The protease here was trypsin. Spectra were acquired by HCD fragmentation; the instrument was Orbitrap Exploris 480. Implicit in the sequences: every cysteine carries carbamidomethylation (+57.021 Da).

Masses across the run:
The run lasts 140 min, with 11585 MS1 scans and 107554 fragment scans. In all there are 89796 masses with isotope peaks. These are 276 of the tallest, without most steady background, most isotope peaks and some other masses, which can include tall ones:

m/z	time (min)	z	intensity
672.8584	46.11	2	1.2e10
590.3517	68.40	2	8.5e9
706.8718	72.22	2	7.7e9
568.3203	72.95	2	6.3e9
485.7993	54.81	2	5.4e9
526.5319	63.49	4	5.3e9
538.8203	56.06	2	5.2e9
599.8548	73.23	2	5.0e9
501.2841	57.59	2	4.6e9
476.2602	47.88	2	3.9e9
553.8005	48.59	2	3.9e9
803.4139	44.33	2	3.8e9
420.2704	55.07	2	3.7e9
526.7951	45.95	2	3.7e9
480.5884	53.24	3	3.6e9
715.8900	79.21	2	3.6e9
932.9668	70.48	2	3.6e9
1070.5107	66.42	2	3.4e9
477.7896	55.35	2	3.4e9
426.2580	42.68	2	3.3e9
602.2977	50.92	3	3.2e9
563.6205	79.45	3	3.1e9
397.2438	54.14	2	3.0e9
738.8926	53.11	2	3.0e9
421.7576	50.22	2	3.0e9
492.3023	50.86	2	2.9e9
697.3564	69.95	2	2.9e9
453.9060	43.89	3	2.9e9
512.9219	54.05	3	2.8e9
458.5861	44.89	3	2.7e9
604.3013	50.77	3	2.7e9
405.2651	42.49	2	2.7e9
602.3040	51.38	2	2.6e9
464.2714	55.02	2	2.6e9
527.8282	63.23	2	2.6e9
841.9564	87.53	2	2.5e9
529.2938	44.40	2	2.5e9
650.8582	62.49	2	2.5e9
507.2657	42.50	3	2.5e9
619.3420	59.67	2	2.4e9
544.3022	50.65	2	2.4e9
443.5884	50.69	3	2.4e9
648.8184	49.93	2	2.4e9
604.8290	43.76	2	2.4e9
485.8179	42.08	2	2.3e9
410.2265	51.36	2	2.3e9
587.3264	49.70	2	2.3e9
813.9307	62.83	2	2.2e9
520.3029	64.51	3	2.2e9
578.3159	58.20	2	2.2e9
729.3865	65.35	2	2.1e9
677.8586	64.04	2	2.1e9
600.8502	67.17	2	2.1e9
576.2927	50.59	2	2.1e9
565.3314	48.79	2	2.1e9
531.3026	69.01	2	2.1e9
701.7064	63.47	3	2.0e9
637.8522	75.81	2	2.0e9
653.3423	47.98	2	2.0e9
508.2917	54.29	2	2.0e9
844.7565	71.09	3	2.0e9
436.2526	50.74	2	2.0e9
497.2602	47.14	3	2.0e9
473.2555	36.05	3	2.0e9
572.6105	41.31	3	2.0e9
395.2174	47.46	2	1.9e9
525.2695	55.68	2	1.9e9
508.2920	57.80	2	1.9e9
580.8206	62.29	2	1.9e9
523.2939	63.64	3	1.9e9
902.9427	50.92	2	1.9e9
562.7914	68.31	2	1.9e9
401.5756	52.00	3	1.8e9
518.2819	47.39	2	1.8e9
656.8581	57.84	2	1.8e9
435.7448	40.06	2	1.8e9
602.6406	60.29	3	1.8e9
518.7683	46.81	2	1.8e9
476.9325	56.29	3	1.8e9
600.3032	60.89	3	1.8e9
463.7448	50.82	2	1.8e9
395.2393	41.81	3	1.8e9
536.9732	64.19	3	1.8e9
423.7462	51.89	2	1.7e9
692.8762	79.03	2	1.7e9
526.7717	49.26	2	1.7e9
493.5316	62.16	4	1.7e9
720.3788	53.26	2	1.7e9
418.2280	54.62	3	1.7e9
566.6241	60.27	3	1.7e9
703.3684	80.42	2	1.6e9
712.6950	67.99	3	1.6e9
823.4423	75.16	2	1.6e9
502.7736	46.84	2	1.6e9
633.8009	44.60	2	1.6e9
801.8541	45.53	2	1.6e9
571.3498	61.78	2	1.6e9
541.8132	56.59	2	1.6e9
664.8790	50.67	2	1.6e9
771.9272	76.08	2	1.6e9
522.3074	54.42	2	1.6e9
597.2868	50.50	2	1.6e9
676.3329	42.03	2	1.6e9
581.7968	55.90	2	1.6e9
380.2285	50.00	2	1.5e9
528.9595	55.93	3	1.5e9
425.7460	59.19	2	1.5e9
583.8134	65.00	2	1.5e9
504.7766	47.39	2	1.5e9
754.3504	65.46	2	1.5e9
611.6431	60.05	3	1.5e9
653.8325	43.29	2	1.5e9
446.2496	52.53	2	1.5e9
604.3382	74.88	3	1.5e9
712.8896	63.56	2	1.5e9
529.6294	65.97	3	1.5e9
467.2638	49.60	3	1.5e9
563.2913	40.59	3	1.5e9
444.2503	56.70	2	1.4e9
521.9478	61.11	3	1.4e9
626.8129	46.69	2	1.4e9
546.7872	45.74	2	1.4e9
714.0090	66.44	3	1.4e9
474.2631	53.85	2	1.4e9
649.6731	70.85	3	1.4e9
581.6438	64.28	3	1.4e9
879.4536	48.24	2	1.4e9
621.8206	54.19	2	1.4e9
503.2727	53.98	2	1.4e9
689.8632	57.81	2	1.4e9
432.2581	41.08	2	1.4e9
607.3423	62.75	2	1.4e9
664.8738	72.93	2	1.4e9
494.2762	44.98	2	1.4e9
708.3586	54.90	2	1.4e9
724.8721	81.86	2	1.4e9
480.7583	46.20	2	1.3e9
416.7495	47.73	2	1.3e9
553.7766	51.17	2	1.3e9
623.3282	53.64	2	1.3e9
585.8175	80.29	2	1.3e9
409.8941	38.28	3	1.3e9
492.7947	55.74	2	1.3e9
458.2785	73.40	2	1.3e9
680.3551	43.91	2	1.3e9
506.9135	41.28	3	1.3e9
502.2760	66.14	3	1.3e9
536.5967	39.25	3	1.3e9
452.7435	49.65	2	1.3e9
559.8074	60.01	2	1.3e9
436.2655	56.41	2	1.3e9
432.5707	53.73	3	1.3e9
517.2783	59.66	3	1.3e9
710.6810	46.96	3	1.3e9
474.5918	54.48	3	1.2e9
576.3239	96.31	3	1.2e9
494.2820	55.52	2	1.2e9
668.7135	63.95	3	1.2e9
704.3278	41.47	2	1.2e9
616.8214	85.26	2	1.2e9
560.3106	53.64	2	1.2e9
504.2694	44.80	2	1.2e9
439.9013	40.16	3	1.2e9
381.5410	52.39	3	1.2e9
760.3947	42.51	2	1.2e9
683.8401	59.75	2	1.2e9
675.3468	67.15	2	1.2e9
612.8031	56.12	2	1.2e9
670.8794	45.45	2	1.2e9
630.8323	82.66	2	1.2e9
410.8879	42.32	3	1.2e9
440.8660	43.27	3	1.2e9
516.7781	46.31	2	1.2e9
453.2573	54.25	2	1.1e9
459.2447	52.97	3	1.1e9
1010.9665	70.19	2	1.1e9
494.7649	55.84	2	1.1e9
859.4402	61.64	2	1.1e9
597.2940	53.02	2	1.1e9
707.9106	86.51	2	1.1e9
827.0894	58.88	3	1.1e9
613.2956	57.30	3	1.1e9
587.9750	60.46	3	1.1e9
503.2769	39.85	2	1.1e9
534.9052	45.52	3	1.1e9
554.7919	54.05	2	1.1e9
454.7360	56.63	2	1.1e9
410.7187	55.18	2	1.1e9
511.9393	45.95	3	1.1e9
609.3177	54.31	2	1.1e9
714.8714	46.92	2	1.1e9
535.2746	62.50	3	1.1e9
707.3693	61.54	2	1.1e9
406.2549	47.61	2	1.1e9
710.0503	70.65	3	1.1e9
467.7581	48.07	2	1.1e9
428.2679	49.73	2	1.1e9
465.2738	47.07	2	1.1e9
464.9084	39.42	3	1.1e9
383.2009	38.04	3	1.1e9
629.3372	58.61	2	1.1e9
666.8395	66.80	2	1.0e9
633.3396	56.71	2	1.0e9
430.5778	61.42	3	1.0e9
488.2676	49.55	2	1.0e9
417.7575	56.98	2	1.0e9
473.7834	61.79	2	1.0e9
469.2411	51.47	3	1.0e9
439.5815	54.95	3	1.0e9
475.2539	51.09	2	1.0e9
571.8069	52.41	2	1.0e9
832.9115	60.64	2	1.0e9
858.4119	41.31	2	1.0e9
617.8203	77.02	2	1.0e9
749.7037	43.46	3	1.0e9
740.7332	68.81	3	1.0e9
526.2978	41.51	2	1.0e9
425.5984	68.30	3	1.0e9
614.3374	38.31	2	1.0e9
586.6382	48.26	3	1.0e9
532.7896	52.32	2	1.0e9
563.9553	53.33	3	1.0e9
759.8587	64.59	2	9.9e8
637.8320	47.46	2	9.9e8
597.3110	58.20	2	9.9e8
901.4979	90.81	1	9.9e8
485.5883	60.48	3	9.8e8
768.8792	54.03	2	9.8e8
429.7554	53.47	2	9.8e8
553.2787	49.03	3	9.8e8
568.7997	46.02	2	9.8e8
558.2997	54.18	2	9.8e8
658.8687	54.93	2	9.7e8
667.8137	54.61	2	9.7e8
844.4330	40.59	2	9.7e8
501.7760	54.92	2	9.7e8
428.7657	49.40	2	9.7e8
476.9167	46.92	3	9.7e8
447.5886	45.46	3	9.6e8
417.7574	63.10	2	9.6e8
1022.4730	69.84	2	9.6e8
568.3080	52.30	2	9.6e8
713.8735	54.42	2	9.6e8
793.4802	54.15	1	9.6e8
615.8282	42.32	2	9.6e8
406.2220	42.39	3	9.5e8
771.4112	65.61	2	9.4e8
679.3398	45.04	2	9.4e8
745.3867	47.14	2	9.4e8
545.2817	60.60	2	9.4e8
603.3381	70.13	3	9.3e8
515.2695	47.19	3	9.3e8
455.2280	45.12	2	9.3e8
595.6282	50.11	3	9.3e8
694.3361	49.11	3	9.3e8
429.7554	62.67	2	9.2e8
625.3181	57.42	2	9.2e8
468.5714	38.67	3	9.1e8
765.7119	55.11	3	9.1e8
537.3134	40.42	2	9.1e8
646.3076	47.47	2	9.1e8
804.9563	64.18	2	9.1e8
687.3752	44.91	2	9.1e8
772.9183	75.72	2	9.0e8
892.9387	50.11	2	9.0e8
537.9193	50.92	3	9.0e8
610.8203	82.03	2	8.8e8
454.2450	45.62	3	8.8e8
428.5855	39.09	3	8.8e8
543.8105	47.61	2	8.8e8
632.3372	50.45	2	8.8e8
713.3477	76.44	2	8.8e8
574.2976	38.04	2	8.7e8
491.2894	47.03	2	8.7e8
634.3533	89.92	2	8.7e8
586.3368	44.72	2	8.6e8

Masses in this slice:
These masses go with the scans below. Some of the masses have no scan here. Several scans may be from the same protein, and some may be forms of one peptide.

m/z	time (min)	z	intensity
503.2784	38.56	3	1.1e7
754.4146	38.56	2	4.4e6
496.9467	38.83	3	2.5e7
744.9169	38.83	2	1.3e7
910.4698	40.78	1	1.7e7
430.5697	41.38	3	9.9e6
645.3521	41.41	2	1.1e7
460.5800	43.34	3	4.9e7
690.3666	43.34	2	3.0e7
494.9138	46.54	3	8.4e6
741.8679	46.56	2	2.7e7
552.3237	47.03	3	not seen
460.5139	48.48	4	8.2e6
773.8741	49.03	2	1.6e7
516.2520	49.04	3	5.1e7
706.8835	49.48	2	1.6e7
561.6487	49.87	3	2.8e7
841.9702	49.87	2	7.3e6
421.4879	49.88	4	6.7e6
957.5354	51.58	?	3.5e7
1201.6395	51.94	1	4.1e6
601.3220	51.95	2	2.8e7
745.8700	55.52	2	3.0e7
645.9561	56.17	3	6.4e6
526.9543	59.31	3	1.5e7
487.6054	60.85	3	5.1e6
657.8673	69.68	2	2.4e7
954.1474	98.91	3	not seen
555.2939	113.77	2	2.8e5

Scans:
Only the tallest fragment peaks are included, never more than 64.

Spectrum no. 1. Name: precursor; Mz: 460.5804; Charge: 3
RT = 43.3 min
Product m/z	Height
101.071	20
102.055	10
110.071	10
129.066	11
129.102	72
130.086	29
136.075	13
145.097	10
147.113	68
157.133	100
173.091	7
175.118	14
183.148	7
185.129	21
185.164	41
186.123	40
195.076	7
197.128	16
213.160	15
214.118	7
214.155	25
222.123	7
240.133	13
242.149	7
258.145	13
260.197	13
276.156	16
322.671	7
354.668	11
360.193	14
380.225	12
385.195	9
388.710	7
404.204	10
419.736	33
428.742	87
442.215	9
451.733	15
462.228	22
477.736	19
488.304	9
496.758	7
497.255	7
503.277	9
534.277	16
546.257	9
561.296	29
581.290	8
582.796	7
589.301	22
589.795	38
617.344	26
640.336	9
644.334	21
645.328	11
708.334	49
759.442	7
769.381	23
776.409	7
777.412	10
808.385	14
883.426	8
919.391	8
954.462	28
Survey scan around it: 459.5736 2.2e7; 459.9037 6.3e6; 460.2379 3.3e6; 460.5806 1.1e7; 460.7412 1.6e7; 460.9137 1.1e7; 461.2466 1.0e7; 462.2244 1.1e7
Candidate: AIQIANEHNELK
Chance of being right: 0.99
What each peak is: 101.071 -> immonium Q, 102.055 -> immonium E, 110.071 -> immonium H, 129.102 -> y1-18, 130.086 -> y1-17, 147.113 -> y1, 157.133 -> a2, 185.129 -> b2, 260.197 -> y2, 385.195 -> y6^2, 442.215 -> y7^2, 477.736 -> y8^2, 503.277 -> y4, 534.277 -> y9^2, 589.301 -> y10-18^2, 589.795 -> y10-17^2, 640.336 -> y5, 769.381 -> y6, 883.426 -> y7, 954.462 -> y8

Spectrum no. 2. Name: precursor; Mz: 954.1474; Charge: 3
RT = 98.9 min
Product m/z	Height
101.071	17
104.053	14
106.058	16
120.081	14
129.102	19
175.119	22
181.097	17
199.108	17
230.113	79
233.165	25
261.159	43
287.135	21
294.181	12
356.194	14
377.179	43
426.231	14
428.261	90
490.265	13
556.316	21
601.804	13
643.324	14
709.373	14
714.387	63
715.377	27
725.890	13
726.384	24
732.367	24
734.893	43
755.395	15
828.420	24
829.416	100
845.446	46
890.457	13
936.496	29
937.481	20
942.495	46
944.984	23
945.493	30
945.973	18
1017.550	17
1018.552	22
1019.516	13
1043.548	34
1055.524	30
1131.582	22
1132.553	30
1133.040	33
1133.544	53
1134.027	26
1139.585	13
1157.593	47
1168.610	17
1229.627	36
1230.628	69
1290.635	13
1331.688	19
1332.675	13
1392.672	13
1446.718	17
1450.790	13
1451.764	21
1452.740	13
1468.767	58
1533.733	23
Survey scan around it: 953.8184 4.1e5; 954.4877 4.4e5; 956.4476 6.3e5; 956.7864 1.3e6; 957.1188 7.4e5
Candidate: TQFIQNISAQMEPTLNTLDGTQPGVR as its M+1 isotope
Chance of being right: 0.98
What each peak is: 101.071 -> immonium Q, 104.053 -> immonium M, 120.081 -> immonium F, 175.119 -> y1, 181.097 -> internal PT-18, 199.108 -> internal PT, 230.113 -> b2, 233.165 -> internal FI-28, 261.159 -> internal FI, 287.135 -> internal SAQ, 356.194 -> internal IQN, 377.179 -> b3, 426.231 -> internal PTLN, 428.261 -> y4, 490.265 -> b4, 556.316 -> y5, 714.387 -> y7, 725.890 -> y14-18^2, 726.384 -> y14-17^2, 732.367 -> b6, 734.893 -> y14^2, 828.420 -> b7-17, 829.416 -> y8, 845.446 -> b7, 942.495 -> y9, 1043.548 -> y10, 1055.524 -> y20-18^2, 1131.582 -> b10, 1139.585 -> y11-18, 1157.593 -> y11, 1451.764 -> y14-17, 1468.767 -> y14

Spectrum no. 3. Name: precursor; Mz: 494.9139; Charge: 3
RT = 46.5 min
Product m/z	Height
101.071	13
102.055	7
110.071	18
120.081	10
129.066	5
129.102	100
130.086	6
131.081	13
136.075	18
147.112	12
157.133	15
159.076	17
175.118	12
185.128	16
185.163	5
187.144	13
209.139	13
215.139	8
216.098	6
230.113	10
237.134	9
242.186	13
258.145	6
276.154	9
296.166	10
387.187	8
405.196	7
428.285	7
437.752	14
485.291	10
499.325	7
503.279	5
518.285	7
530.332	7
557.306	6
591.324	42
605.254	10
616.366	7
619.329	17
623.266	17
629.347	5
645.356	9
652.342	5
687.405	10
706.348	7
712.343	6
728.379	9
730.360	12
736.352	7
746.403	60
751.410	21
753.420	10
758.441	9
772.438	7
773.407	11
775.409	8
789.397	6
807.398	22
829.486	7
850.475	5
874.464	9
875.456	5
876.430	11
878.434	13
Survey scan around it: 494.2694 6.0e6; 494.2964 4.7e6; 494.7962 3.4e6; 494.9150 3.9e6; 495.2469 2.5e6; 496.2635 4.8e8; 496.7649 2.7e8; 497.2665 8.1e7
Candidate: KYDESLQTIEEK
Chance of being right: 0.99
What each peak is: 101.071 -> immonium Q, 102.055 -> immonium E, 129.102 -> y1-18, 130.086 -> y1-17, 136.075 -> immonium Y, 147.112 -> y1, 258.145 -> y2-18, 276.154 -> y2, 387.187 -> y3-18, 405.196 -> y3, 518.285 -> y4, 605.254 -> b5-18, 619.329 -> y5, 623.266 -> b5, 730.360 -> y6-17, 736.352 -> b6
Probable second peptide in the scan: SAAAALVGAEK, charge 2, m/z 494.28; its peaks: 159.076 -> b2, 230.113 -> b3, 503.279 -> y5, 616.366 -> y6, 687.405 -> y7, 758.441 -> y8

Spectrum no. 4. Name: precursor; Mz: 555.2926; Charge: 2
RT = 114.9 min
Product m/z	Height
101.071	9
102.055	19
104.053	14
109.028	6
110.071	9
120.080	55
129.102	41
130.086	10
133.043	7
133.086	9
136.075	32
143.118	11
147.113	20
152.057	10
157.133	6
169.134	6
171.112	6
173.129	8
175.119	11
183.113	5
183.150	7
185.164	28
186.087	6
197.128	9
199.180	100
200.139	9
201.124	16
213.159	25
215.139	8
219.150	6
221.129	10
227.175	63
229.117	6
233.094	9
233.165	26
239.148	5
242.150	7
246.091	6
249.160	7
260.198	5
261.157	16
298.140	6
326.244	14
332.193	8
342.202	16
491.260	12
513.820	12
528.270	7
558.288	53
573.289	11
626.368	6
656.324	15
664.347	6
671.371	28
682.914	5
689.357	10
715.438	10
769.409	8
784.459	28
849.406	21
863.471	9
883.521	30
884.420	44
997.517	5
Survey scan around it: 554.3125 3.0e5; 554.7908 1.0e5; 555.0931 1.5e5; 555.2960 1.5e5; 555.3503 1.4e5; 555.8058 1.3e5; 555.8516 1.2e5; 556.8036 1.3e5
Candidate: no reliable match
Part of the spectrum fits: LLVILPEANK, charge 2, m/z 555.35; its peaks: 147.113 -> y1, 227.175 -> b2, 261.157 -> y2, 326.244 -> b3, 332.193 -> y3, 558.288 -> y5, 671.371 -> y6, 784.459 -> y7, 883.521 -> y8

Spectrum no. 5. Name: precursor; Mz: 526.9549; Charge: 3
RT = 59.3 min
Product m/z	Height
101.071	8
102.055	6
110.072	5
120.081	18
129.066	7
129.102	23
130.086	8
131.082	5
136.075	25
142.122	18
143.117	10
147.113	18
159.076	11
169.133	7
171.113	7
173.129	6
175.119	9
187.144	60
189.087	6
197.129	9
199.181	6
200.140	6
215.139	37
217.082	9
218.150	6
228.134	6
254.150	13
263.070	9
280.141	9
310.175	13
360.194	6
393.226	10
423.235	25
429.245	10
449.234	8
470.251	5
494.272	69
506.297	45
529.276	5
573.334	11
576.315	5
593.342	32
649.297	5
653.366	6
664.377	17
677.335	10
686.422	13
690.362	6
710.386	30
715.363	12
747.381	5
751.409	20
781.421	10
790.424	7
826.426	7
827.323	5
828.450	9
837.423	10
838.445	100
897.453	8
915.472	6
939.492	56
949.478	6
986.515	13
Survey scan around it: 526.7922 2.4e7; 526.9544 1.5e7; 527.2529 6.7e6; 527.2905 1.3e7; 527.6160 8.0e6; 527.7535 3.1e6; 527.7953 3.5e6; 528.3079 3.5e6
Candidate: AGVTKEELSAVAFTR
Chance of being right: 0.99
What each peak is: 101.071 -> a2, 102.055 -> immonium E, 120.081 -> immonium F, 129.066 -> b2, 175.119 -> y1, 200.140 -> a3, 228.134 -> b3, 423.235 -> y3, 449.234 -> b9-18^2, 494.272 -> y4, 576.315 -> y5-17, 593.342 -> y5, 664.377 -> y6, 715.363 -> b7, 751.409 -> y7, 828.450 -> b8, 915.472 -> b9, 986.515 -> b10
Probable second peptide in the scan: ITGAGFPVYK, charge 2, m/z 526.79; its peaks: 147.113 -> y1, 215.139 -> b2, 310.175 -> y2, 506.297 -> y4, 653.366 -> y5, 710.386 -> y6, 781.421 -> y7, 838.445 -> y8, 939.492 -> y9

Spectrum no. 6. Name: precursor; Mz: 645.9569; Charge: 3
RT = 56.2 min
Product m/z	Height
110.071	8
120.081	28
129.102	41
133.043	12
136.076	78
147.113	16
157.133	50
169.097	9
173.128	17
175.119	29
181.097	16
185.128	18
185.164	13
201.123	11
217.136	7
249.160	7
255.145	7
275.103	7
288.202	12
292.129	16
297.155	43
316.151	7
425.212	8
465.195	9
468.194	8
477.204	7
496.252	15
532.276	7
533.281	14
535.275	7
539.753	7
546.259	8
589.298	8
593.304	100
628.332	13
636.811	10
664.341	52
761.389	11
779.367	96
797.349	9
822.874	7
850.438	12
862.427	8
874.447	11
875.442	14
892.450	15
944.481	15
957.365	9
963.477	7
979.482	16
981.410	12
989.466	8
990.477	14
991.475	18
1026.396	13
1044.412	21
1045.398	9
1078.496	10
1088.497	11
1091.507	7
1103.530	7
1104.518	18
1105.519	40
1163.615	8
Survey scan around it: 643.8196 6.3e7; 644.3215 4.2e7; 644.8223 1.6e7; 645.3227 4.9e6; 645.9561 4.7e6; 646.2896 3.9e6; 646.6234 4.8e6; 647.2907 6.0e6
Candidate: YQDKDFCSIDAPAYSR
Chance of being right: 0.99
What each peak is: 120.081 -> immonium F, 133.043 -> immonium C(cam), 136.076 -> immonium Y, 169.097 -> internal AP, 173.128 -> internal SI-28, 175.119 -> y1, 201.123 -> internal SI, 275.103 -> b2-17, 292.129 -> b2, 297.155 -> y5^2, 316.151 -> internal SID, 425.212 -> y3, 496.252 -> y4, 593.304 -> y5, 664.341 -> y6, 779.367 -> y7, 797.349 -> b6, 822.874 -> y14^2, 874.447 -> y8-18, 892.450 -> y8, 957.365 -> b7, 979.482 -> y9, 1026.396 -> b8-18, 1044.412 -> b8

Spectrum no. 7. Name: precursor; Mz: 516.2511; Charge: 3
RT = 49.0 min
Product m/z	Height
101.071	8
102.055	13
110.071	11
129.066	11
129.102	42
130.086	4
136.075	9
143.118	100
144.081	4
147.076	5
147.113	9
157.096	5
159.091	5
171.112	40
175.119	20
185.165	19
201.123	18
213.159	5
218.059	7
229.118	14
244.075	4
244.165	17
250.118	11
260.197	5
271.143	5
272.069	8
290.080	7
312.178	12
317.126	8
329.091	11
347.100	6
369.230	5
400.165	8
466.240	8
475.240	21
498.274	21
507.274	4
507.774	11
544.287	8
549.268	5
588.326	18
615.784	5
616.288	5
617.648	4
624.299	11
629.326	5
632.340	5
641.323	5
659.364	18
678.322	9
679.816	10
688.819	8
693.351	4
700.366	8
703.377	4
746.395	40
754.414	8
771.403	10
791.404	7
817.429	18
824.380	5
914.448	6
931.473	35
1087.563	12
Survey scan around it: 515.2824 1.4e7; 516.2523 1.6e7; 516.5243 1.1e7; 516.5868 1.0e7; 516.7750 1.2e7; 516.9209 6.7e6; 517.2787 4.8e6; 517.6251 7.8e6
Candidate: AVECGVNASALYHR
Chance of being right: 0.99
What each peak is: 102.055 -> immonium E, 110.071 -> immonium H, 129.102 -> internal GV-28, 136.075 -> immonium Y, 143.118 -> a2, 157.096 -> internal GV, 171.112 -> b2, 175.119 -> y1, 201.123 -> internal VE-28, 218.059 -> internal CG, 229.118 -> internal VE, 272.069 -> internal EC-18, 290.080 -> internal EC, 312.178 -> y2, 317.126 -> internal CGV, 329.091 -> internal ECG-18, 347.100 -> internal ECG, 466.240 -> y8^2, 475.240 -> y3, 544.287 -> y10^2, 588.326 -> y4, 615.784 -> y11-17^2, 616.288 -> y11-17^2 isotope, 624.299 -> y11^2, 659.364 -> y5, 679.816 -> y12-18^2, 688.819 -> y12^2, 746.395 -> y6, 817.429 -> y7, 914.448 -> y8-17, 931.473 -> y8, 1087.563 -> y10

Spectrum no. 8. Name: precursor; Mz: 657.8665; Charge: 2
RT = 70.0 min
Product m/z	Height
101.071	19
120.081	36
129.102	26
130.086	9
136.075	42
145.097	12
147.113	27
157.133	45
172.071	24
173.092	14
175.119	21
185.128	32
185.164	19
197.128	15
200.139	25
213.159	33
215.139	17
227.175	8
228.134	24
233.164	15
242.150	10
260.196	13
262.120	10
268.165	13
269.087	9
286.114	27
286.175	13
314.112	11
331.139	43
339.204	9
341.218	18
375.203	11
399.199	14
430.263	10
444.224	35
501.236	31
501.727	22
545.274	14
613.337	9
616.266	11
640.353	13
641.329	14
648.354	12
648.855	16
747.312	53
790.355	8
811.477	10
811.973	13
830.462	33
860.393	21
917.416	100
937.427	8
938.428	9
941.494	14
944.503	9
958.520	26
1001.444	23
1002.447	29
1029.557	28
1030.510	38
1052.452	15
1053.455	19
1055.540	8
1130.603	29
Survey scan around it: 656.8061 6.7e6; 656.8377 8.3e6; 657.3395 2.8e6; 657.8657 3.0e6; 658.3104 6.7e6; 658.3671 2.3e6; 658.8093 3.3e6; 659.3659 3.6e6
Candidate: ALTAQDELNVLK
Chance of being right: 0.99
What each peak is: 101.071 -> immonium Q, 129.102 -> y1-18, 130.086 -> y1-17, 147.113 -> y1, 157.133 -> a2, 185.128 -> b2, 260.196 -> y2, 268.165 -> b3-18, 286.175 -> b3, 339.204 -> b4-18, 613.337 -> y11-18^2, 648.855 -> precursor-18^2, 830.462 -> y7, 941.494 -> y8-17, 958.520 -> y8, 1029.557 -> y9, 1055.540 -> b10, 1130.603 -> y10
Probable second peptide in the scan: NGNLGIMDYYR, charge 2, m/z 658.31; its peaks: 172.071 -> b2, 175.119 -> y1, 286.114 -> b3, 399.199 -> b4, 747.312 -> y5, 860.393 -> y6, 917.416 -> y7

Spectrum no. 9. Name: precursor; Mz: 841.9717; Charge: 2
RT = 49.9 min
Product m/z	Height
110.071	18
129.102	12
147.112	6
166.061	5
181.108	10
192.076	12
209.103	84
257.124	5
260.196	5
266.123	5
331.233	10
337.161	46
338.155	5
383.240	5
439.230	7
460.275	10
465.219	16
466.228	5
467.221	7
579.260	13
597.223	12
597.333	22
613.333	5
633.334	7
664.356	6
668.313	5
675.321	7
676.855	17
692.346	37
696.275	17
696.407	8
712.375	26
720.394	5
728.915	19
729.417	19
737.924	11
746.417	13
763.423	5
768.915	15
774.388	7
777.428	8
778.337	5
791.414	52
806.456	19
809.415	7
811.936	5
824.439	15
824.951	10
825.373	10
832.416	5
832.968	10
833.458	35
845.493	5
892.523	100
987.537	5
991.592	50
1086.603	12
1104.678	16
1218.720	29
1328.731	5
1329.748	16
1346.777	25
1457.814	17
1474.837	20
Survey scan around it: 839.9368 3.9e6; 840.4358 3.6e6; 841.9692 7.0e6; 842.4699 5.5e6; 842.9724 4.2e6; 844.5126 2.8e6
Candidate: AHQQNIVPVVHEALK
Chance of being right: 0.99
What each peak is: 110.071 -> immonium H, 129.102 -> y1-18, 147.112 -> y1, 181.108 -> a2, 209.103 -> b2, 257.124 -> internal QQ, 260.196 -> y2, 266.123 -> internal HQ, 331.233 -> y3, 337.161 -> b3, 460.275 -> y4, 465.219 -> b4, 579.260 -> b5, 597.333 -> y5, 633.334 -> internal PVVHEA, 664.356 -> a6, 675.321 -> b6-17, 676.855 -> b12^2, 692.346 -> b6, 696.407 -> y6, 712.375 -> b13^2, 728.915 -> y13-18^2, 729.417 -> y13-18^2 isotope, 737.924 -> y13^2, 763.423 -> a7, 768.915 -> b14^2, 774.388 -> b7-17, 791.414 -> b7, 806.456 -> y14^2, 832.968 -> precursor-18^2, 833.458 -> precursor-17^2, 892.523 -> y8, 987.537 -> b9, 991.592 -> y9, 1086.603 -> b10, 1104.678 -> y10, 1218.720 -> y11, 1329.748 -> y12-17, 1346.777 -> y12, 1457.814 -> y13-17, 1474.837 -> y13

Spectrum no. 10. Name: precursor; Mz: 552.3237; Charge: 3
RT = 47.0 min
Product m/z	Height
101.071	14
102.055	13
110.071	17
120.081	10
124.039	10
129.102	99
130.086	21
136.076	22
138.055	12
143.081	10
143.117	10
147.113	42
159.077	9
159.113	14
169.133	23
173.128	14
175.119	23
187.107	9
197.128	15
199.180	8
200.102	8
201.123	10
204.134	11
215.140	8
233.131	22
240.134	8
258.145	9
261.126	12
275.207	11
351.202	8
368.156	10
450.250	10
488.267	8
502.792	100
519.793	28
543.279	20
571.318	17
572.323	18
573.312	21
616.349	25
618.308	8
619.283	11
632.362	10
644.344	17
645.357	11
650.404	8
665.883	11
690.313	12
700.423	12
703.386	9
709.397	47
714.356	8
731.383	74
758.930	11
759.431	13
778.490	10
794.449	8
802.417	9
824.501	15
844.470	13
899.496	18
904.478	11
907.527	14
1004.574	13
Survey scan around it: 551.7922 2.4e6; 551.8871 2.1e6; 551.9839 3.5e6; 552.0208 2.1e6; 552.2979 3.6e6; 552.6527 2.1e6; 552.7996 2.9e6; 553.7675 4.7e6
Candidate: IKQVAVAGGVSANNGLR as its M+1 isotope
Chance of being right: 0.80
What each peak is: 101.071 -> immonium Q, 175.119 -> y1, 573.312 -> y5, 644.344 -> y6, 714.356 -> y7-17, 731.383 -> y7, 824.501 -> b9

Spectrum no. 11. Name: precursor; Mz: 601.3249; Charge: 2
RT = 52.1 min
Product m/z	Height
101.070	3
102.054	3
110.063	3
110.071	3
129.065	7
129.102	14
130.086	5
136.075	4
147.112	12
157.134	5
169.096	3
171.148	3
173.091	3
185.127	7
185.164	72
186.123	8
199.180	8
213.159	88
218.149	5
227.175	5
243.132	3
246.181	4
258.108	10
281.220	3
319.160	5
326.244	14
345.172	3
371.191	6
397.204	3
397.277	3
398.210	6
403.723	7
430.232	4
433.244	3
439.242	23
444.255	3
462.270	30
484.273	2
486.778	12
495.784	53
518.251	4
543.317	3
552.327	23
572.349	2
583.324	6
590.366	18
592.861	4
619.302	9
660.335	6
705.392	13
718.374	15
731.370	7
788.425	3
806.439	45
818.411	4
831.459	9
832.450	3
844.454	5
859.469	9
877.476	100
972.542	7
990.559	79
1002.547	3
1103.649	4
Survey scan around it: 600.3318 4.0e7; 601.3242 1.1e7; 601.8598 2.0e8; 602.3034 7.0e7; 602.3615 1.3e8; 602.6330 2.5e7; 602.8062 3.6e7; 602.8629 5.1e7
Candidate: GAELLVTGGEQK
Chance of being right: 0.90
What each peak is: 101.070 -> a2, 102.054 -> immonium E, 129.065 -> b2, 129.102 -> y1-18, 130.086 -> y1-17, 147.112 -> y1, 258.108 -> b3, 371.191 -> b4, 484.273 -> b5, 518.251 -> y5, 619.302 -> y6, 718.374 -> y7, 831.459 -> y8
Probable second peptide in the scan: VLIATDKPFAK, charge 2, m/z 601.86; its peaks: 213.159 -> b2, 218.149 -> y2, 326.244 -> b3, 397.277 -> b4, 462.270 -> y4, 590.366 -> y5, 705.392 -> y6, 806.439 -> y7, 877.476 -> y8, 990.559 -> y9, 1103.649 -> y10

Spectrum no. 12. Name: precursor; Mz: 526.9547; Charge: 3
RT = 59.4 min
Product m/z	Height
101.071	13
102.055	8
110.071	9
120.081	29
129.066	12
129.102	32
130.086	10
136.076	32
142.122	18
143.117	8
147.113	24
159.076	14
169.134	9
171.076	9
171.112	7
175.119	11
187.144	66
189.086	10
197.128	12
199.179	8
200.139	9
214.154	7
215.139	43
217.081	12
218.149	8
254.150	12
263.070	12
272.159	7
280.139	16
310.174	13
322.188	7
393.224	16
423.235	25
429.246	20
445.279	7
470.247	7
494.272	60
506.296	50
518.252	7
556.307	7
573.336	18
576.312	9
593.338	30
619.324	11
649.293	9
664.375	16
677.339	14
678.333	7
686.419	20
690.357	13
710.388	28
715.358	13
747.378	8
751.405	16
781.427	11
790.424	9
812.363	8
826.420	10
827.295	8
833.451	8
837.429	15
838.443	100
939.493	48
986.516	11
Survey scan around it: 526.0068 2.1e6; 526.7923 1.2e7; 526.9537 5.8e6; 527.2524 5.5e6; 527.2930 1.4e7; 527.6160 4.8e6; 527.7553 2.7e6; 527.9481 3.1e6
Same precursor as scan 5 and at about the same time. The peaks in common include scan 5's b7, b10, y1, y3, y4, y5, y6 and y7.
Candidate: AGVTKEELSAVAFTR
Chance of being right: 0.99
What each peak is: 101.071 -> a2, 102.055 -> immonium E, 120.081 -> immonium F, 129.066 -> b2, 175.119 -> y1, 200.139 -> a3, 254.150 -> internal LSA-18, 272.159 -> internal LSA, 423.235 -> y3, 494.272 -> y4, 576.312 -> y5-17, 593.338 -> y5, 664.375 -> y6, 715.358 -> b7, 751.405 -> y7, 986.516 -> b10
Probable second peptide in the scan: AAHLPEQM[Oxidation]IQNIAK, charge 3, m/z 527.28; its peaks: 147.113 -> y1, 218.149 -> y2, 280.139 -> b3, 393.224 -> b4, 445.279 -> y4, 573.336 -> y5, 619.324 -> b6, 686.419 -> y6, 747.378 -> b7, 833.451 -> y7

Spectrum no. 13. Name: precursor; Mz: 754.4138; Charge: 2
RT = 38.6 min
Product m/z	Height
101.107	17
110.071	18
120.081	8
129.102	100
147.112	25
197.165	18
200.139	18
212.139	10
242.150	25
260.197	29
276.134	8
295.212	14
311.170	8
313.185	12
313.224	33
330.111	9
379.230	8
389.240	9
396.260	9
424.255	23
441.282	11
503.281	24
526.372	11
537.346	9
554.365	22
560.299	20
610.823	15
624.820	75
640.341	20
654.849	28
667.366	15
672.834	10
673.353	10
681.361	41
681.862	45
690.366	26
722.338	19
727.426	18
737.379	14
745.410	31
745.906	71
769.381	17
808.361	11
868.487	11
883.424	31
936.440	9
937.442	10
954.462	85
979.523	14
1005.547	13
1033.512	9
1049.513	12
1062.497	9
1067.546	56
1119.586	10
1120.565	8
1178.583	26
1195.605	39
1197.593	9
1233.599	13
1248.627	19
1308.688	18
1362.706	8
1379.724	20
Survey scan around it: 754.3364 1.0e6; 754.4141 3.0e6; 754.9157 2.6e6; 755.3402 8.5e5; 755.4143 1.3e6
Against scan 1, the neutral mass is about 128.09 Da heavier. Shared peaks include that scan's y1, y2, y4, y5, y6, y7 and y8. Moved by the same mass: scan 1's b2 to 313.224 (b3 here).
Candidate: KAIQIANEHNELK
Chance of being right: 0.99
What each peak is: 101.107 -> a1, 110.071 -> immonium H, 129.102 -> y1-18, 147.112 -> y1, 200.139 -> b2, 242.150 -> internal IQ, 260.197 -> y2, 295.212 -> b3-18, 313.185 -> internal AIQ, 313.224 -> b3, 389.240 -> y3, 424.255 -> b4-17, 441.282 -> b4, 503.281 -> y4, 526.372 -> a5, 554.365 -> b5, 560.299 -> b10^2, 624.820 -> b11^2, 640.341 -> y5, 654.849 -> y11^2, 681.361 -> b12^2, 681.862 -> b12^2 isotope, 690.366 -> y12^2, 745.410 -> precursor-18^2, 745.906 -> precursor-17^2, 769.381 -> y6, 868.487 -> b8, 883.424 -> y7, 937.442 -> y8-17, 954.462 -> y8, 1005.547 -> b9, 1067.546 -> y9, 1119.586 -> b10, 1178.583 -> y10-17, 1195.605 -> y10, 1248.627 -> b11, 1308.688 -> y11, 1362.706 -> y12-17, 1379.724 -> y12

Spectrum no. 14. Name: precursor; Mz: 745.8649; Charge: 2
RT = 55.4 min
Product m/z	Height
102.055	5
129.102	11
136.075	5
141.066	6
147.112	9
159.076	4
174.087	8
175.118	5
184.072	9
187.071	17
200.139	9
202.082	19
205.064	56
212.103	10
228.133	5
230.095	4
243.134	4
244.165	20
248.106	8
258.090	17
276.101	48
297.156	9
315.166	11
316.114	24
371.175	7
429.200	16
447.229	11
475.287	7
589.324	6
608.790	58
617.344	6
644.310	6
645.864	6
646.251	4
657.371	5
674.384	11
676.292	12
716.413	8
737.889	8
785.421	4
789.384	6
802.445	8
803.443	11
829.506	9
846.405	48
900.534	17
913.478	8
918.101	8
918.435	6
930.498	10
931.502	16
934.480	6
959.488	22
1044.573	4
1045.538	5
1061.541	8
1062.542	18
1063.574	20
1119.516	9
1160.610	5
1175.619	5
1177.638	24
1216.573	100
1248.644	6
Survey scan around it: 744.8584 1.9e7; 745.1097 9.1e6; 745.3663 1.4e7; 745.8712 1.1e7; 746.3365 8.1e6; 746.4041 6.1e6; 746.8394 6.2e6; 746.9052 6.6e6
Candidate: ADELMQ[Deamidated]QAQTNLK
Chance of being right: 0.75
Competing matches: ADELMQQAQTNLK as its M+1 isotope, probability 0.20
The 1 Da shift has two readings: isotope or deamidation.
What each peak is for the first candidate: 102.055 -> immonium E, 129.102 -> y1-18, 147.112 -> y1, 159.076 -> a2, 187.071 -> b2, 316.114 -> b3, 429.200 -> b4, 475.287 -> y4, 644.310 -> y11-17^2, 674.384 -> y6, 785.421 -> y7-17, 802.445 -> y7, 913.478 -> y8-18, 931.502 -> y8, 1062.542 -> y9, 1175.619 -> y10

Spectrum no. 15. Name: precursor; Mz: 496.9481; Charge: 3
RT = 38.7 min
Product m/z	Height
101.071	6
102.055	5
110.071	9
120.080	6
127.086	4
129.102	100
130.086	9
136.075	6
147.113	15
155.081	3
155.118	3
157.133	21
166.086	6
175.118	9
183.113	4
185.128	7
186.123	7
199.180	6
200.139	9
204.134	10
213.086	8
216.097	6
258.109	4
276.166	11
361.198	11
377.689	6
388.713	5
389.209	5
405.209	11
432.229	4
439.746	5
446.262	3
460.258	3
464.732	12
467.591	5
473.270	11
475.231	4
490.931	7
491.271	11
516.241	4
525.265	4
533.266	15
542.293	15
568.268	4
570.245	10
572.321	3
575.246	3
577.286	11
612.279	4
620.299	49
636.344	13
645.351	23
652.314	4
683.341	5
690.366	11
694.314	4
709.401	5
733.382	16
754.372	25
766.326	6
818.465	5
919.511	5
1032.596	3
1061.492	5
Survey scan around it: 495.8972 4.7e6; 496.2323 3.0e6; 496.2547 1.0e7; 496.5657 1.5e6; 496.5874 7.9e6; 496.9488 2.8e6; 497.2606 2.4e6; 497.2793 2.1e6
Candidate: AKEQLTKLEETAK
Chance of being right: 0.99
What each peak is: 101.071 -> immonium Q, 102.055 -> immonium E, 129.102 -> y1-18, 130.086 -> y1-17, 147.113 -> y1, 183.113 -> b2-17, 200.139 -> b2, 460.258 -> y8^2, 473.270 -> y12^3, 491.271 -> precursor-17^3, 572.321 -> y10-17^2, 577.286 -> y5, 636.344 -> b11^2, 645.351 -> y11^2, 690.366 -> y6, 709.401 -> y12^2, 818.465 -> y7, 919.511 -> y8, 1032.596 -> y9
Probable second peptide in the scan: ALKDNPDISQETR, charge 3, m/z 496.25; its peaks: 175.118 -> y1, 185.128 -> b2, 276.166 -> y2, 405.209 -> y3, 533.266 -> y4, 542.293 -> b5, 620.299 -> y5, 733.382 -> y6, 754.372 -> b7

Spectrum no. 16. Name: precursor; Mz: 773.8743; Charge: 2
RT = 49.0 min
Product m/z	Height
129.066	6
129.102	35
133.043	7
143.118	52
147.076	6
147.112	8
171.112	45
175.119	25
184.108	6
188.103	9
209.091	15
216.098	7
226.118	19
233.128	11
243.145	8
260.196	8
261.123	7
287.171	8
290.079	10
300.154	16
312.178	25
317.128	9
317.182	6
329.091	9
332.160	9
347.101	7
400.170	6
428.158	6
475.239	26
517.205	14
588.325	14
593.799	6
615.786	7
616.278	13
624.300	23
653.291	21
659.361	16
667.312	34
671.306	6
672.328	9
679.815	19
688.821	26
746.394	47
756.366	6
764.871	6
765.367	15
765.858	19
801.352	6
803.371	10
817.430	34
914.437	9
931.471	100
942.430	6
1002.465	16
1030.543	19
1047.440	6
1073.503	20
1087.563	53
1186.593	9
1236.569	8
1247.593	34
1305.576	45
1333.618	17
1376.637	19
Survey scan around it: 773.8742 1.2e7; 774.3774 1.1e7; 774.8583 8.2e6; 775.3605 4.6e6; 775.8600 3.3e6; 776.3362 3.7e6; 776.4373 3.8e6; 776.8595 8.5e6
Same neutral mass as scan 7, at another charge and at about the same time. Shared peaks include scan 7's y4, y5, y6, y7, y8, y10, y11^2 and y12^2.
Candidate: AVECGVNASALYHR
Chance of being right: 0.99
What each peak is: 133.043 -> immonium C(cam), 143.118 -> a2, 171.112 -> b2, 175.119 -> y1, 290.079 -> internal EC, 300.154 -> b3, 312.178 -> y2, 317.128 -> internal CGV, 329.091 -> internal ECG-18, 347.101 -> internal ECG, 475.239 -> y3, 517.205 -> b5, 588.325 -> y4, 615.786 -> y11-17^2, 616.278 -> b6, 624.300 -> y11^2, 659.361 -> y5, 679.815 -> y12-18^2, 688.821 -> y12^2, 746.394 -> y6, 764.871 -> precursor-18^2, 765.367 -> precursor-17^2, 801.352 -> b8, 817.430 -> y7, 931.471 -> y8, 1030.543 -> y9, 1087.563 -> y10, 1247.593 -> y11, 1376.637 -> y12

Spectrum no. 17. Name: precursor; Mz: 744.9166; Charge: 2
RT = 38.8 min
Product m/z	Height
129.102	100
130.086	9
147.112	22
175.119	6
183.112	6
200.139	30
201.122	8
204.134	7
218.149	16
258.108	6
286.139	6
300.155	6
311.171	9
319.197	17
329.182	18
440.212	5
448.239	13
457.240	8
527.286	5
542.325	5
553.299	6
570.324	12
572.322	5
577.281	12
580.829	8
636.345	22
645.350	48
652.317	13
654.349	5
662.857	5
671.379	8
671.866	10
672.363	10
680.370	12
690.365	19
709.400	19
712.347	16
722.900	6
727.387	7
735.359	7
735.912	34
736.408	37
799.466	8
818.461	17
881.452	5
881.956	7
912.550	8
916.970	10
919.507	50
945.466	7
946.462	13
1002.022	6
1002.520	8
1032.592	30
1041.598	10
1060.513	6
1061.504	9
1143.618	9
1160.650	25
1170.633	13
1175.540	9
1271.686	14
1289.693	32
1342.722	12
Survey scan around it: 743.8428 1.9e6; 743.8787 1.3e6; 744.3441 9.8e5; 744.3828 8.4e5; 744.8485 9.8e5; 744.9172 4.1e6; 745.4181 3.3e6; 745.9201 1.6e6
Same neutral mass as scan 15, at another charge and at about the same time. The peaks in common include that scan's y1, y5, y6, y7, y8, y9, y11^2 and y12^2.
Candidate: AKEQLTKLEETAK
Chance of being right: 0.99
What each peak is: 129.102 -> y1-18, 130.086 -> y1-17, 147.112 -> y1, 183.112 -> b2-17, 200.139 -> b2, 201.122 -> y2-17, 218.149 -> y2, 258.108 -> internal EQ, 311.171 -> b3-18, 319.197 -> y3, 329.182 -> b3, 440.212 -> b4-17, 448.239 -> y4, 457.240 -> b4, 553.299 -> b5-17, 570.324 -> b5, 577.281 -> y5, 580.829 -> y10^2, 636.345 -> b11^2, 645.350 -> y11^2, 654.349 -> b6-17, 662.857 -> b12-18^2, 671.866 -> b12^2, 672.363 -> b12^2 isotope, 690.365 -> y6, 709.400 -> y12^2, 735.912 -> precursor-18^2, 736.408 -> precursor-17^2, 799.466 -> b7, 818.461 -> y7, 912.550 -> b8, 919.507 -> y8, 1032.592 -> y9, 1041.598 -> b9, 1143.618 -> y10-17, 1160.650 -> y10, 1170.633 -> b10, 1271.686 -> b11, 1289.693 -> y11, 1342.722 -> b12

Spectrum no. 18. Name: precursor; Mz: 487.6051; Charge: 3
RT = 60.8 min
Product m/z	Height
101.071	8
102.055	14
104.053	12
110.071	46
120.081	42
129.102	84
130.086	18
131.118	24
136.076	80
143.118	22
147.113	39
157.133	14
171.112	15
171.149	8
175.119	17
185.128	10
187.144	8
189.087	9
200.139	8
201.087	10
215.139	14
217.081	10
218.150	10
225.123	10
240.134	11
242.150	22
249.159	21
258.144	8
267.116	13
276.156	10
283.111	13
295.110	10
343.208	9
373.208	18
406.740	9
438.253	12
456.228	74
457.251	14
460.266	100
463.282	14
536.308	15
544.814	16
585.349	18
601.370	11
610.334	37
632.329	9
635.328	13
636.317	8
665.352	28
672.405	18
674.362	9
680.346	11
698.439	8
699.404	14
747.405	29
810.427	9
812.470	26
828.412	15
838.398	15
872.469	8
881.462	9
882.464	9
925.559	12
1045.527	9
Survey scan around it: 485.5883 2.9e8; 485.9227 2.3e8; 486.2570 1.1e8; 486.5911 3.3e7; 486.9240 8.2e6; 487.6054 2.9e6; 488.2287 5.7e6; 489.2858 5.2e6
Candidate: LQMYINLKNPAR
Chance of being right: 0.99
What each peak is: 101.071 -> immonium Q, 104.053 -> immonium M, 136.076 -> immonium Y, 175.119 -> y1, 225.123 -> b2-17, 242.150 -> b2, 343.208 -> y3, 406.740 -> y7^2, 457.251 -> y4, 463.282 -> y8^2, 544.814 -> y9^2, 585.349 -> y5, 610.334 -> y10^2, 674.362 -> y11^2, 812.470 -> y7, 925.559 -> y8

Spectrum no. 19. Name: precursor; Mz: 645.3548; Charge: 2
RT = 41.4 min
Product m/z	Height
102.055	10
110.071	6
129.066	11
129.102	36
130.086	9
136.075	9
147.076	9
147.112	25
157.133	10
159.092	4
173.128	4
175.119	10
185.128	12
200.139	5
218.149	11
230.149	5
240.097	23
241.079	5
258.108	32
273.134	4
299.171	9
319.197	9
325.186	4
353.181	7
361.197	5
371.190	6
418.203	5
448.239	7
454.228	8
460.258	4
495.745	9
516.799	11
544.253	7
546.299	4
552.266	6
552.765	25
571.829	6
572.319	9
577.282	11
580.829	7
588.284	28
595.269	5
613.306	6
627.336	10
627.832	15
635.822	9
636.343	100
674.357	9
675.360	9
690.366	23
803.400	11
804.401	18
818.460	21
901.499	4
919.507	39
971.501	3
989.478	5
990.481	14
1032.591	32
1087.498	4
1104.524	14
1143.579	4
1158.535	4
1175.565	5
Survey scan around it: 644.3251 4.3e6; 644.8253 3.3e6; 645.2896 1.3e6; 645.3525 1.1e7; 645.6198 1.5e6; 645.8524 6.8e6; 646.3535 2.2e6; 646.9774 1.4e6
Compared with scan 17, the neutral mass is about 199.12 Da lighter. Shared peaks include scan 17's y3, y4, y5, y6, y7, y8, y9 and y10^2. Moved by the same mass: scan 17's b10 to 971.501 (b8 here), b12 to 1143.579 (b10 here).
Candidate: EQLTKLEETAK
Chance of being right: 0.90
What each peak is: 102.055 -> a1, 129.102 -> y1-18, 130.086 -> y1-17, 147.112 -> y1, 200.139 -> y2-18, 218.149 -> y2, 230.149 -> internal TK, 240.097 -> b2-18, 241.079 -> b2-17, 258.108 -> b2, 319.197 -> y3, 353.181 -> b3-18, 371.190 -> b3, 448.239 -> y4, 454.228 -> b4-18, 460.258 -> y8^2, 516.799 -> y9^2, 572.319 -> y10-17^2, 577.282 -> y5, 580.829 -> y10^2, 636.343 -> precursor-18^2, 690.366 -> y6, 818.460 -> y7, 901.499 -> y8-18, 919.507 -> y8, 971.501 -> b8, 1032.591 -> y9, 1143.579 -> b10

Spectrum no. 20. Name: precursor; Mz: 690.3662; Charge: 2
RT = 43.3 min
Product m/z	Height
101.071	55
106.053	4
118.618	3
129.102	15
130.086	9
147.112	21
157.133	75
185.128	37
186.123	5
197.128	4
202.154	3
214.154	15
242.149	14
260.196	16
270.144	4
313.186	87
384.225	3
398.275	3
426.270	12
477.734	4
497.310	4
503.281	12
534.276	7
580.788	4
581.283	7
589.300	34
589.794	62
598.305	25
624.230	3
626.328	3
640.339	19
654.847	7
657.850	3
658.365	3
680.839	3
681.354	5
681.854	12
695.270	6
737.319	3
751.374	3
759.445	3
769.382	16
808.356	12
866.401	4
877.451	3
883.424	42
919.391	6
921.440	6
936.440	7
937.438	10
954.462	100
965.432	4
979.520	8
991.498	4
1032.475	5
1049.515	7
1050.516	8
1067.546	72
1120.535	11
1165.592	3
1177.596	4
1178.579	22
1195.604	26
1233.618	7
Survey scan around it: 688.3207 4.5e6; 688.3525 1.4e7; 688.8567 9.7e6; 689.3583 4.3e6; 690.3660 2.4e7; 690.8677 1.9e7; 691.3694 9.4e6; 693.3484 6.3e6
The same neutral mass as scan 1, in a different charge state and at about the same time. Recurring here: that scan's y2, y4, y5, y6, y7, y8, y8^2 and y9^2.
Candidate: AIQIANEHNELK
Chance of being right: 0.99
What each peak is: 101.071 -> immonium Q, 129.102 -> y1-18, 130.086 -> y1-17, 147.112 -> y1, 157.133 -> a2, 185.128 -> b2, 214.154 -> internal IQ-28, 242.149 -> internal IQ, 260.196 -> y2, 313.186 -> b3, 398.275 -> a4, 426.270 -> b4, 477.734 -> y8^2, 497.310 -> b5, 503.281 -> y4, 534.276 -> y9^2, 589.300 -> y10-18^2, 589.794 -> y10-17^2, 598.305 -> y10^2, 640.339 -> y5, 654.847 -> y11^2, 681.354 -> precursor-18^2, 681.854 -> precursor-17^2, 751.374 -> y6-18, 769.382 -> y6, 866.401 -> y7-17, 877.451 -> b8, 883.424 -> y7, 937.438 -> y8-17, 954.462 -> y8, 991.498 -> b9, 1050.516 -> y9-17, 1067.546 -> y9, 1120.535 -> b10, 1177.596 -> y10-18, 1178.579 -> y10-17, 1195.604 -> y10, 1233.618 -> b11

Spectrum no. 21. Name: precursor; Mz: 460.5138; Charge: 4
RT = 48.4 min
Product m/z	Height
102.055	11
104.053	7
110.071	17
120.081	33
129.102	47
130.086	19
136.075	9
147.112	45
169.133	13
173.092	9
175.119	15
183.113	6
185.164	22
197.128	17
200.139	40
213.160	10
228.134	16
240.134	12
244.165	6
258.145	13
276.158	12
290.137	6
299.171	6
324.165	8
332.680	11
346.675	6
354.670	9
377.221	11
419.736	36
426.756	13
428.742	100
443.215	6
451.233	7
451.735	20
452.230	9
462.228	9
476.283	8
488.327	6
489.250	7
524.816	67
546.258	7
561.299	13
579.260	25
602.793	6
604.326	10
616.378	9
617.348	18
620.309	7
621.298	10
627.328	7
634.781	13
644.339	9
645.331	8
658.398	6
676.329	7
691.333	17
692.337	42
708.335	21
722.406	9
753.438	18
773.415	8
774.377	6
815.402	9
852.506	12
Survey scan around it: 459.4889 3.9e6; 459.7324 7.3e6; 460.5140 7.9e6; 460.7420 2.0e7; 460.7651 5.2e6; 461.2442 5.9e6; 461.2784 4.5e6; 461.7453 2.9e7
Relative to scan 9, this peptide measures about 156.10 Da heavier. The peaks in common include that scan's b5 and b6. Moved by the same mass: that scan's y4 to 616.378 (y5 here), y5 to 753.438 (y6 here), y6 to 852.506 (y7 here).
Candidate: AHQQNIVPVVHEALKR
Chance of being right: 0.99
What each peak is: 102.055 -> immonium E, 110.071 -> immonium H, 175.119 -> y1, 200.139 -> y3-17^2, 290.137 -> b5^2, 346.675 -> b6^2, 377.221 -> y6^2, 426.756 -> y7^2, 451.233 -> internal HEAL, 476.283 -> y8^2, 524.816 -> y9^2, 579.260 -> b5, 616.378 -> y5, 692.337 -> b6, 753.438 -> y6, 773.415 -> b7-18, 774.377 -> b7-17, 852.506 -> y7

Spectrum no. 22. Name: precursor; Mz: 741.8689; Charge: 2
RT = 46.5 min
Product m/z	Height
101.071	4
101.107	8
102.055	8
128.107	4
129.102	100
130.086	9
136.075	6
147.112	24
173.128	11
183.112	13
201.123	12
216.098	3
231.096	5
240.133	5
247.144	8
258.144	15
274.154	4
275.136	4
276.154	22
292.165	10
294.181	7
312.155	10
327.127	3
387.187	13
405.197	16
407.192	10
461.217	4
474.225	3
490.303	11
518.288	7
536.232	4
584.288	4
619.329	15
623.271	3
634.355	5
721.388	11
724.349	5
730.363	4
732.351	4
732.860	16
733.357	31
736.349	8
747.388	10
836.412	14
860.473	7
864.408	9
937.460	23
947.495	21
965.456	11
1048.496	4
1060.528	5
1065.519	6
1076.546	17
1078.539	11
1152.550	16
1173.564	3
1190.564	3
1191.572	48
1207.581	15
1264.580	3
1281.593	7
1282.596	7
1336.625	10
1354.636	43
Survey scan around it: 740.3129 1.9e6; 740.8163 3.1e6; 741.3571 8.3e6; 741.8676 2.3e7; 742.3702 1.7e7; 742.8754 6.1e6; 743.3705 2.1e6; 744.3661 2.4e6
Same neutral mass as scan 3, at another charge and at about the same time. Recurring here: that scan's b5, b6, y1, y2, y3 and y5.
Candidate: KYDESLQTIEEK
Chance of being right: 0.99
What each peak is: 101.071 -> immonium Q, 101.107 -> a1, 102.055 -> immonium E, 129.102 -> y1-18, 130.086 -> y1-17, 136.075 -> immonium Y, 147.112 -> y1, 258.144 -> y2-18, 274.154 -> b2-18, 275.136 -> b2-17, 276.154 -> y2, 292.165 -> b2, 387.187 -> y3-18, 405.197 -> y3, 407.192 -> b3, 474.225 -> b8-18^2, 536.232 -> b4, 619.329 -> y5, 623.271 -> b5, 730.363 -> y6-17, 732.860 -> precursor-18^2, 733.357 -> precursor-17^2, 736.349 -> b6, 747.388 -> y6, 860.473 -> y7, 864.408 -> b7, 947.495 -> y8, 965.456 -> b8, 1060.528 -> b9-18, 1076.546 -> y9, 1078.539 -> b9, 1173.564 -> y10-18, 1190.564 -> b10-17, 1191.572 -> y10, 1207.581 -> b10, 1336.625 -> b11, 1354.636 -> y11
Probable second peptide in the scan: VTESQTDSGSPVFK, charge 2, m/z 741.35; its peaks: 201.123 -> b2, 294.181 -> y2, 490.303 -> y4, 634.355 -> y6, 721.388 -> y7, 836.412 -> y8, 937.460 -> y9, 1065.519 -> y10, 1152.550 -> y11, 1281.593 -> y12

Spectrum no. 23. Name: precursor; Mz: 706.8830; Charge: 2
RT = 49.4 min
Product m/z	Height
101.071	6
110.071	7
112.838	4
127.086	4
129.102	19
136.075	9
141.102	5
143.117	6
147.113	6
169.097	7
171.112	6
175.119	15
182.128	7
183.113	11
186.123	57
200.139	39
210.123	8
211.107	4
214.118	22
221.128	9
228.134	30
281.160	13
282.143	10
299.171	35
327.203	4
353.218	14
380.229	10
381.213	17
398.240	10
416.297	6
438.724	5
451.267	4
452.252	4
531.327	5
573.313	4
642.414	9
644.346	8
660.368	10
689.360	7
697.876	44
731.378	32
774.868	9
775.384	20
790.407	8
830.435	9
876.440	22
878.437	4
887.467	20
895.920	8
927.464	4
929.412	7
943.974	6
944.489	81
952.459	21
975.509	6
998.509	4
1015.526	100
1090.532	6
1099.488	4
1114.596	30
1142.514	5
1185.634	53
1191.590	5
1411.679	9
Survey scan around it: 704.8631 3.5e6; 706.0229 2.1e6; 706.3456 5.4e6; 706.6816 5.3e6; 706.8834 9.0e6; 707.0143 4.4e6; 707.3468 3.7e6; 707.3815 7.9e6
Candidate: QVAVAGGVSANNGLR
Chance of being right: 0.99
What each peak is: 101.071 -> a1, 143.117 -> internal VA-28, 171.112 -> internal VA, 175.119 -> y1, 200.139 -> a2, 210.123 -> b2-18, 211.107 -> b2-17, 228.134 -> b2, 281.160 -> b3-18, 282.143 -> b3-17, 299.171 -> b3, 380.229 -> b4-18, 381.213 -> b4-17, 398.240 -> b4, 451.267 -> b5-18, 452.252 -> b5-17, 573.313 -> y5, 644.346 -> y6, 697.876 -> precursor-18^2, 731.378 -> y7, 887.467 -> y9, 927.464 -> y10-17, 944.489 -> y10, 998.509 -> y11-17, 1015.526 -> y11, 1114.596 -> y12, 1185.634 -> y13
Probable second peptide in the scan: NVLNQHGYTDVTDEDIKR, charge 3, m/z 706.35; its peaks: 214.118 -> b2, 327.203 -> b3, 416.297 -> y3, 531.327 -> y4, 660.368 -> y5, 876.440 -> y7, 975.509 -> y8, 1090.532 -> y9, 1142.514 -> b10, 1191.590 -> y10

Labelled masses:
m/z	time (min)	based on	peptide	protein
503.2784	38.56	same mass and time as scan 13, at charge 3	KAIQIANEHNELK	histidine kinase (A0A3E4IQN0)
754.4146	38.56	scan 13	KAIQIANEHNELK	histidine kinase (A0A3E4IQN0)
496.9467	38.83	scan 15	AKEQLTKLEETAK	histidine kinase (A0A3E4IQN0)
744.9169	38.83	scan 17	AKEQLTKLEETAK	histidine kinase (A0A3E4IQN0)
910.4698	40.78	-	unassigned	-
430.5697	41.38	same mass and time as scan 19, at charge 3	EQLTKLEETAK	histidine kinase (A0A3E4IQN0)
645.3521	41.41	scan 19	EQLTKLEETAK	histidine kinase (A0A3E4IQN0)
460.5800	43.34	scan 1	AIQIANEHNELK	histidine kinase (A0A3E4IQN0)
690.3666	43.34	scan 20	AIQIANEHNELK	histidine kinase (A0A3E4IQN0)
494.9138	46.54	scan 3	KYDESLQTIEEK	histidine kinase (A0A3E4IQN0)
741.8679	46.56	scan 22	KYDESLQTIEEK	histidine kinase (A0A3E4IQN0)
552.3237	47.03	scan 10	IKQVAVAGGVSANNGLR as its M+1 isotope (uncertain)	tsaD, if the peptide is right
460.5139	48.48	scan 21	AHQQNIVPVVHEALKR	tsaD
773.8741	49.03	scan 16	AVECGVNASALYHR	histidine kinase (A0A3E4IQN0)
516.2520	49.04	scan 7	AVECGVNASALYHR	histidine kinase (A0A3E4IQN0)
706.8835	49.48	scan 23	QVAVAGGVSANNGLR	tsaD
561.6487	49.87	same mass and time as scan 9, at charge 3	AHQQNIVPVVHEALK	tsaD
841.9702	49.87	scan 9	AHQQNIVPVVHEALK	tsaD
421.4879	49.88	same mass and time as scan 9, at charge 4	AHQQNIVPVVHEALK	tsaD
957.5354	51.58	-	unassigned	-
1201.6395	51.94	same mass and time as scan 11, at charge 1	GAELLVTGGEQK	histidine kinase (A0A3E4IQN0)
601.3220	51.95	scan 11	GAELLVTGGEQK	histidine kinase (A0A3E4IQN0)
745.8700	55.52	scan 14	ADELMQ[Deamidated]QAQTNLK (uncertain)	histidine kinase (A0A3E4IQN0)
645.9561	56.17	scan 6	YQDKDFCSIDAPAYSR	tsaD
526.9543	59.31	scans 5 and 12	AGVTKEELSAVAFTR	tsaD
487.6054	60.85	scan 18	LQMYINLKNPAR	histidine kinase (A0A3E4IQN0)
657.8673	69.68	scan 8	ALTAQDELNVLK	histidine kinase (A0A3E4IQN0)
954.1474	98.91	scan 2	TQFIQNISAQMEPTLNTLDGTQPGVR as its M+1 isotope	histidine kinase (A0A3E4IQN0)
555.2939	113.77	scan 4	unassigned	-

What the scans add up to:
- Scans 1, 2, 3, 7, 8, 11, 13, 14, 15, 16, 17, 18, 19, 20 and 22: 11 peptides of histidine kinase (DWZ32_02220, A0A3E4IQN0, Bacteroides intestinalis). These scans cover residues 26-38, 65-78, 91-102, 119-143, 227-238, 240-251 and 295-333 of its 502 residues.
- Scans 5, 6, 9, 12, 21 and 23: 5 peptides of tRNA N6-adenosine threonylcarbamoyltransferase (tsaD, A0A139KQM1, Bacteroides intestinalis). These scans cover residues 50-80, 270-284 and 321-336 of its 340 residues. Scan 10 may belong here too.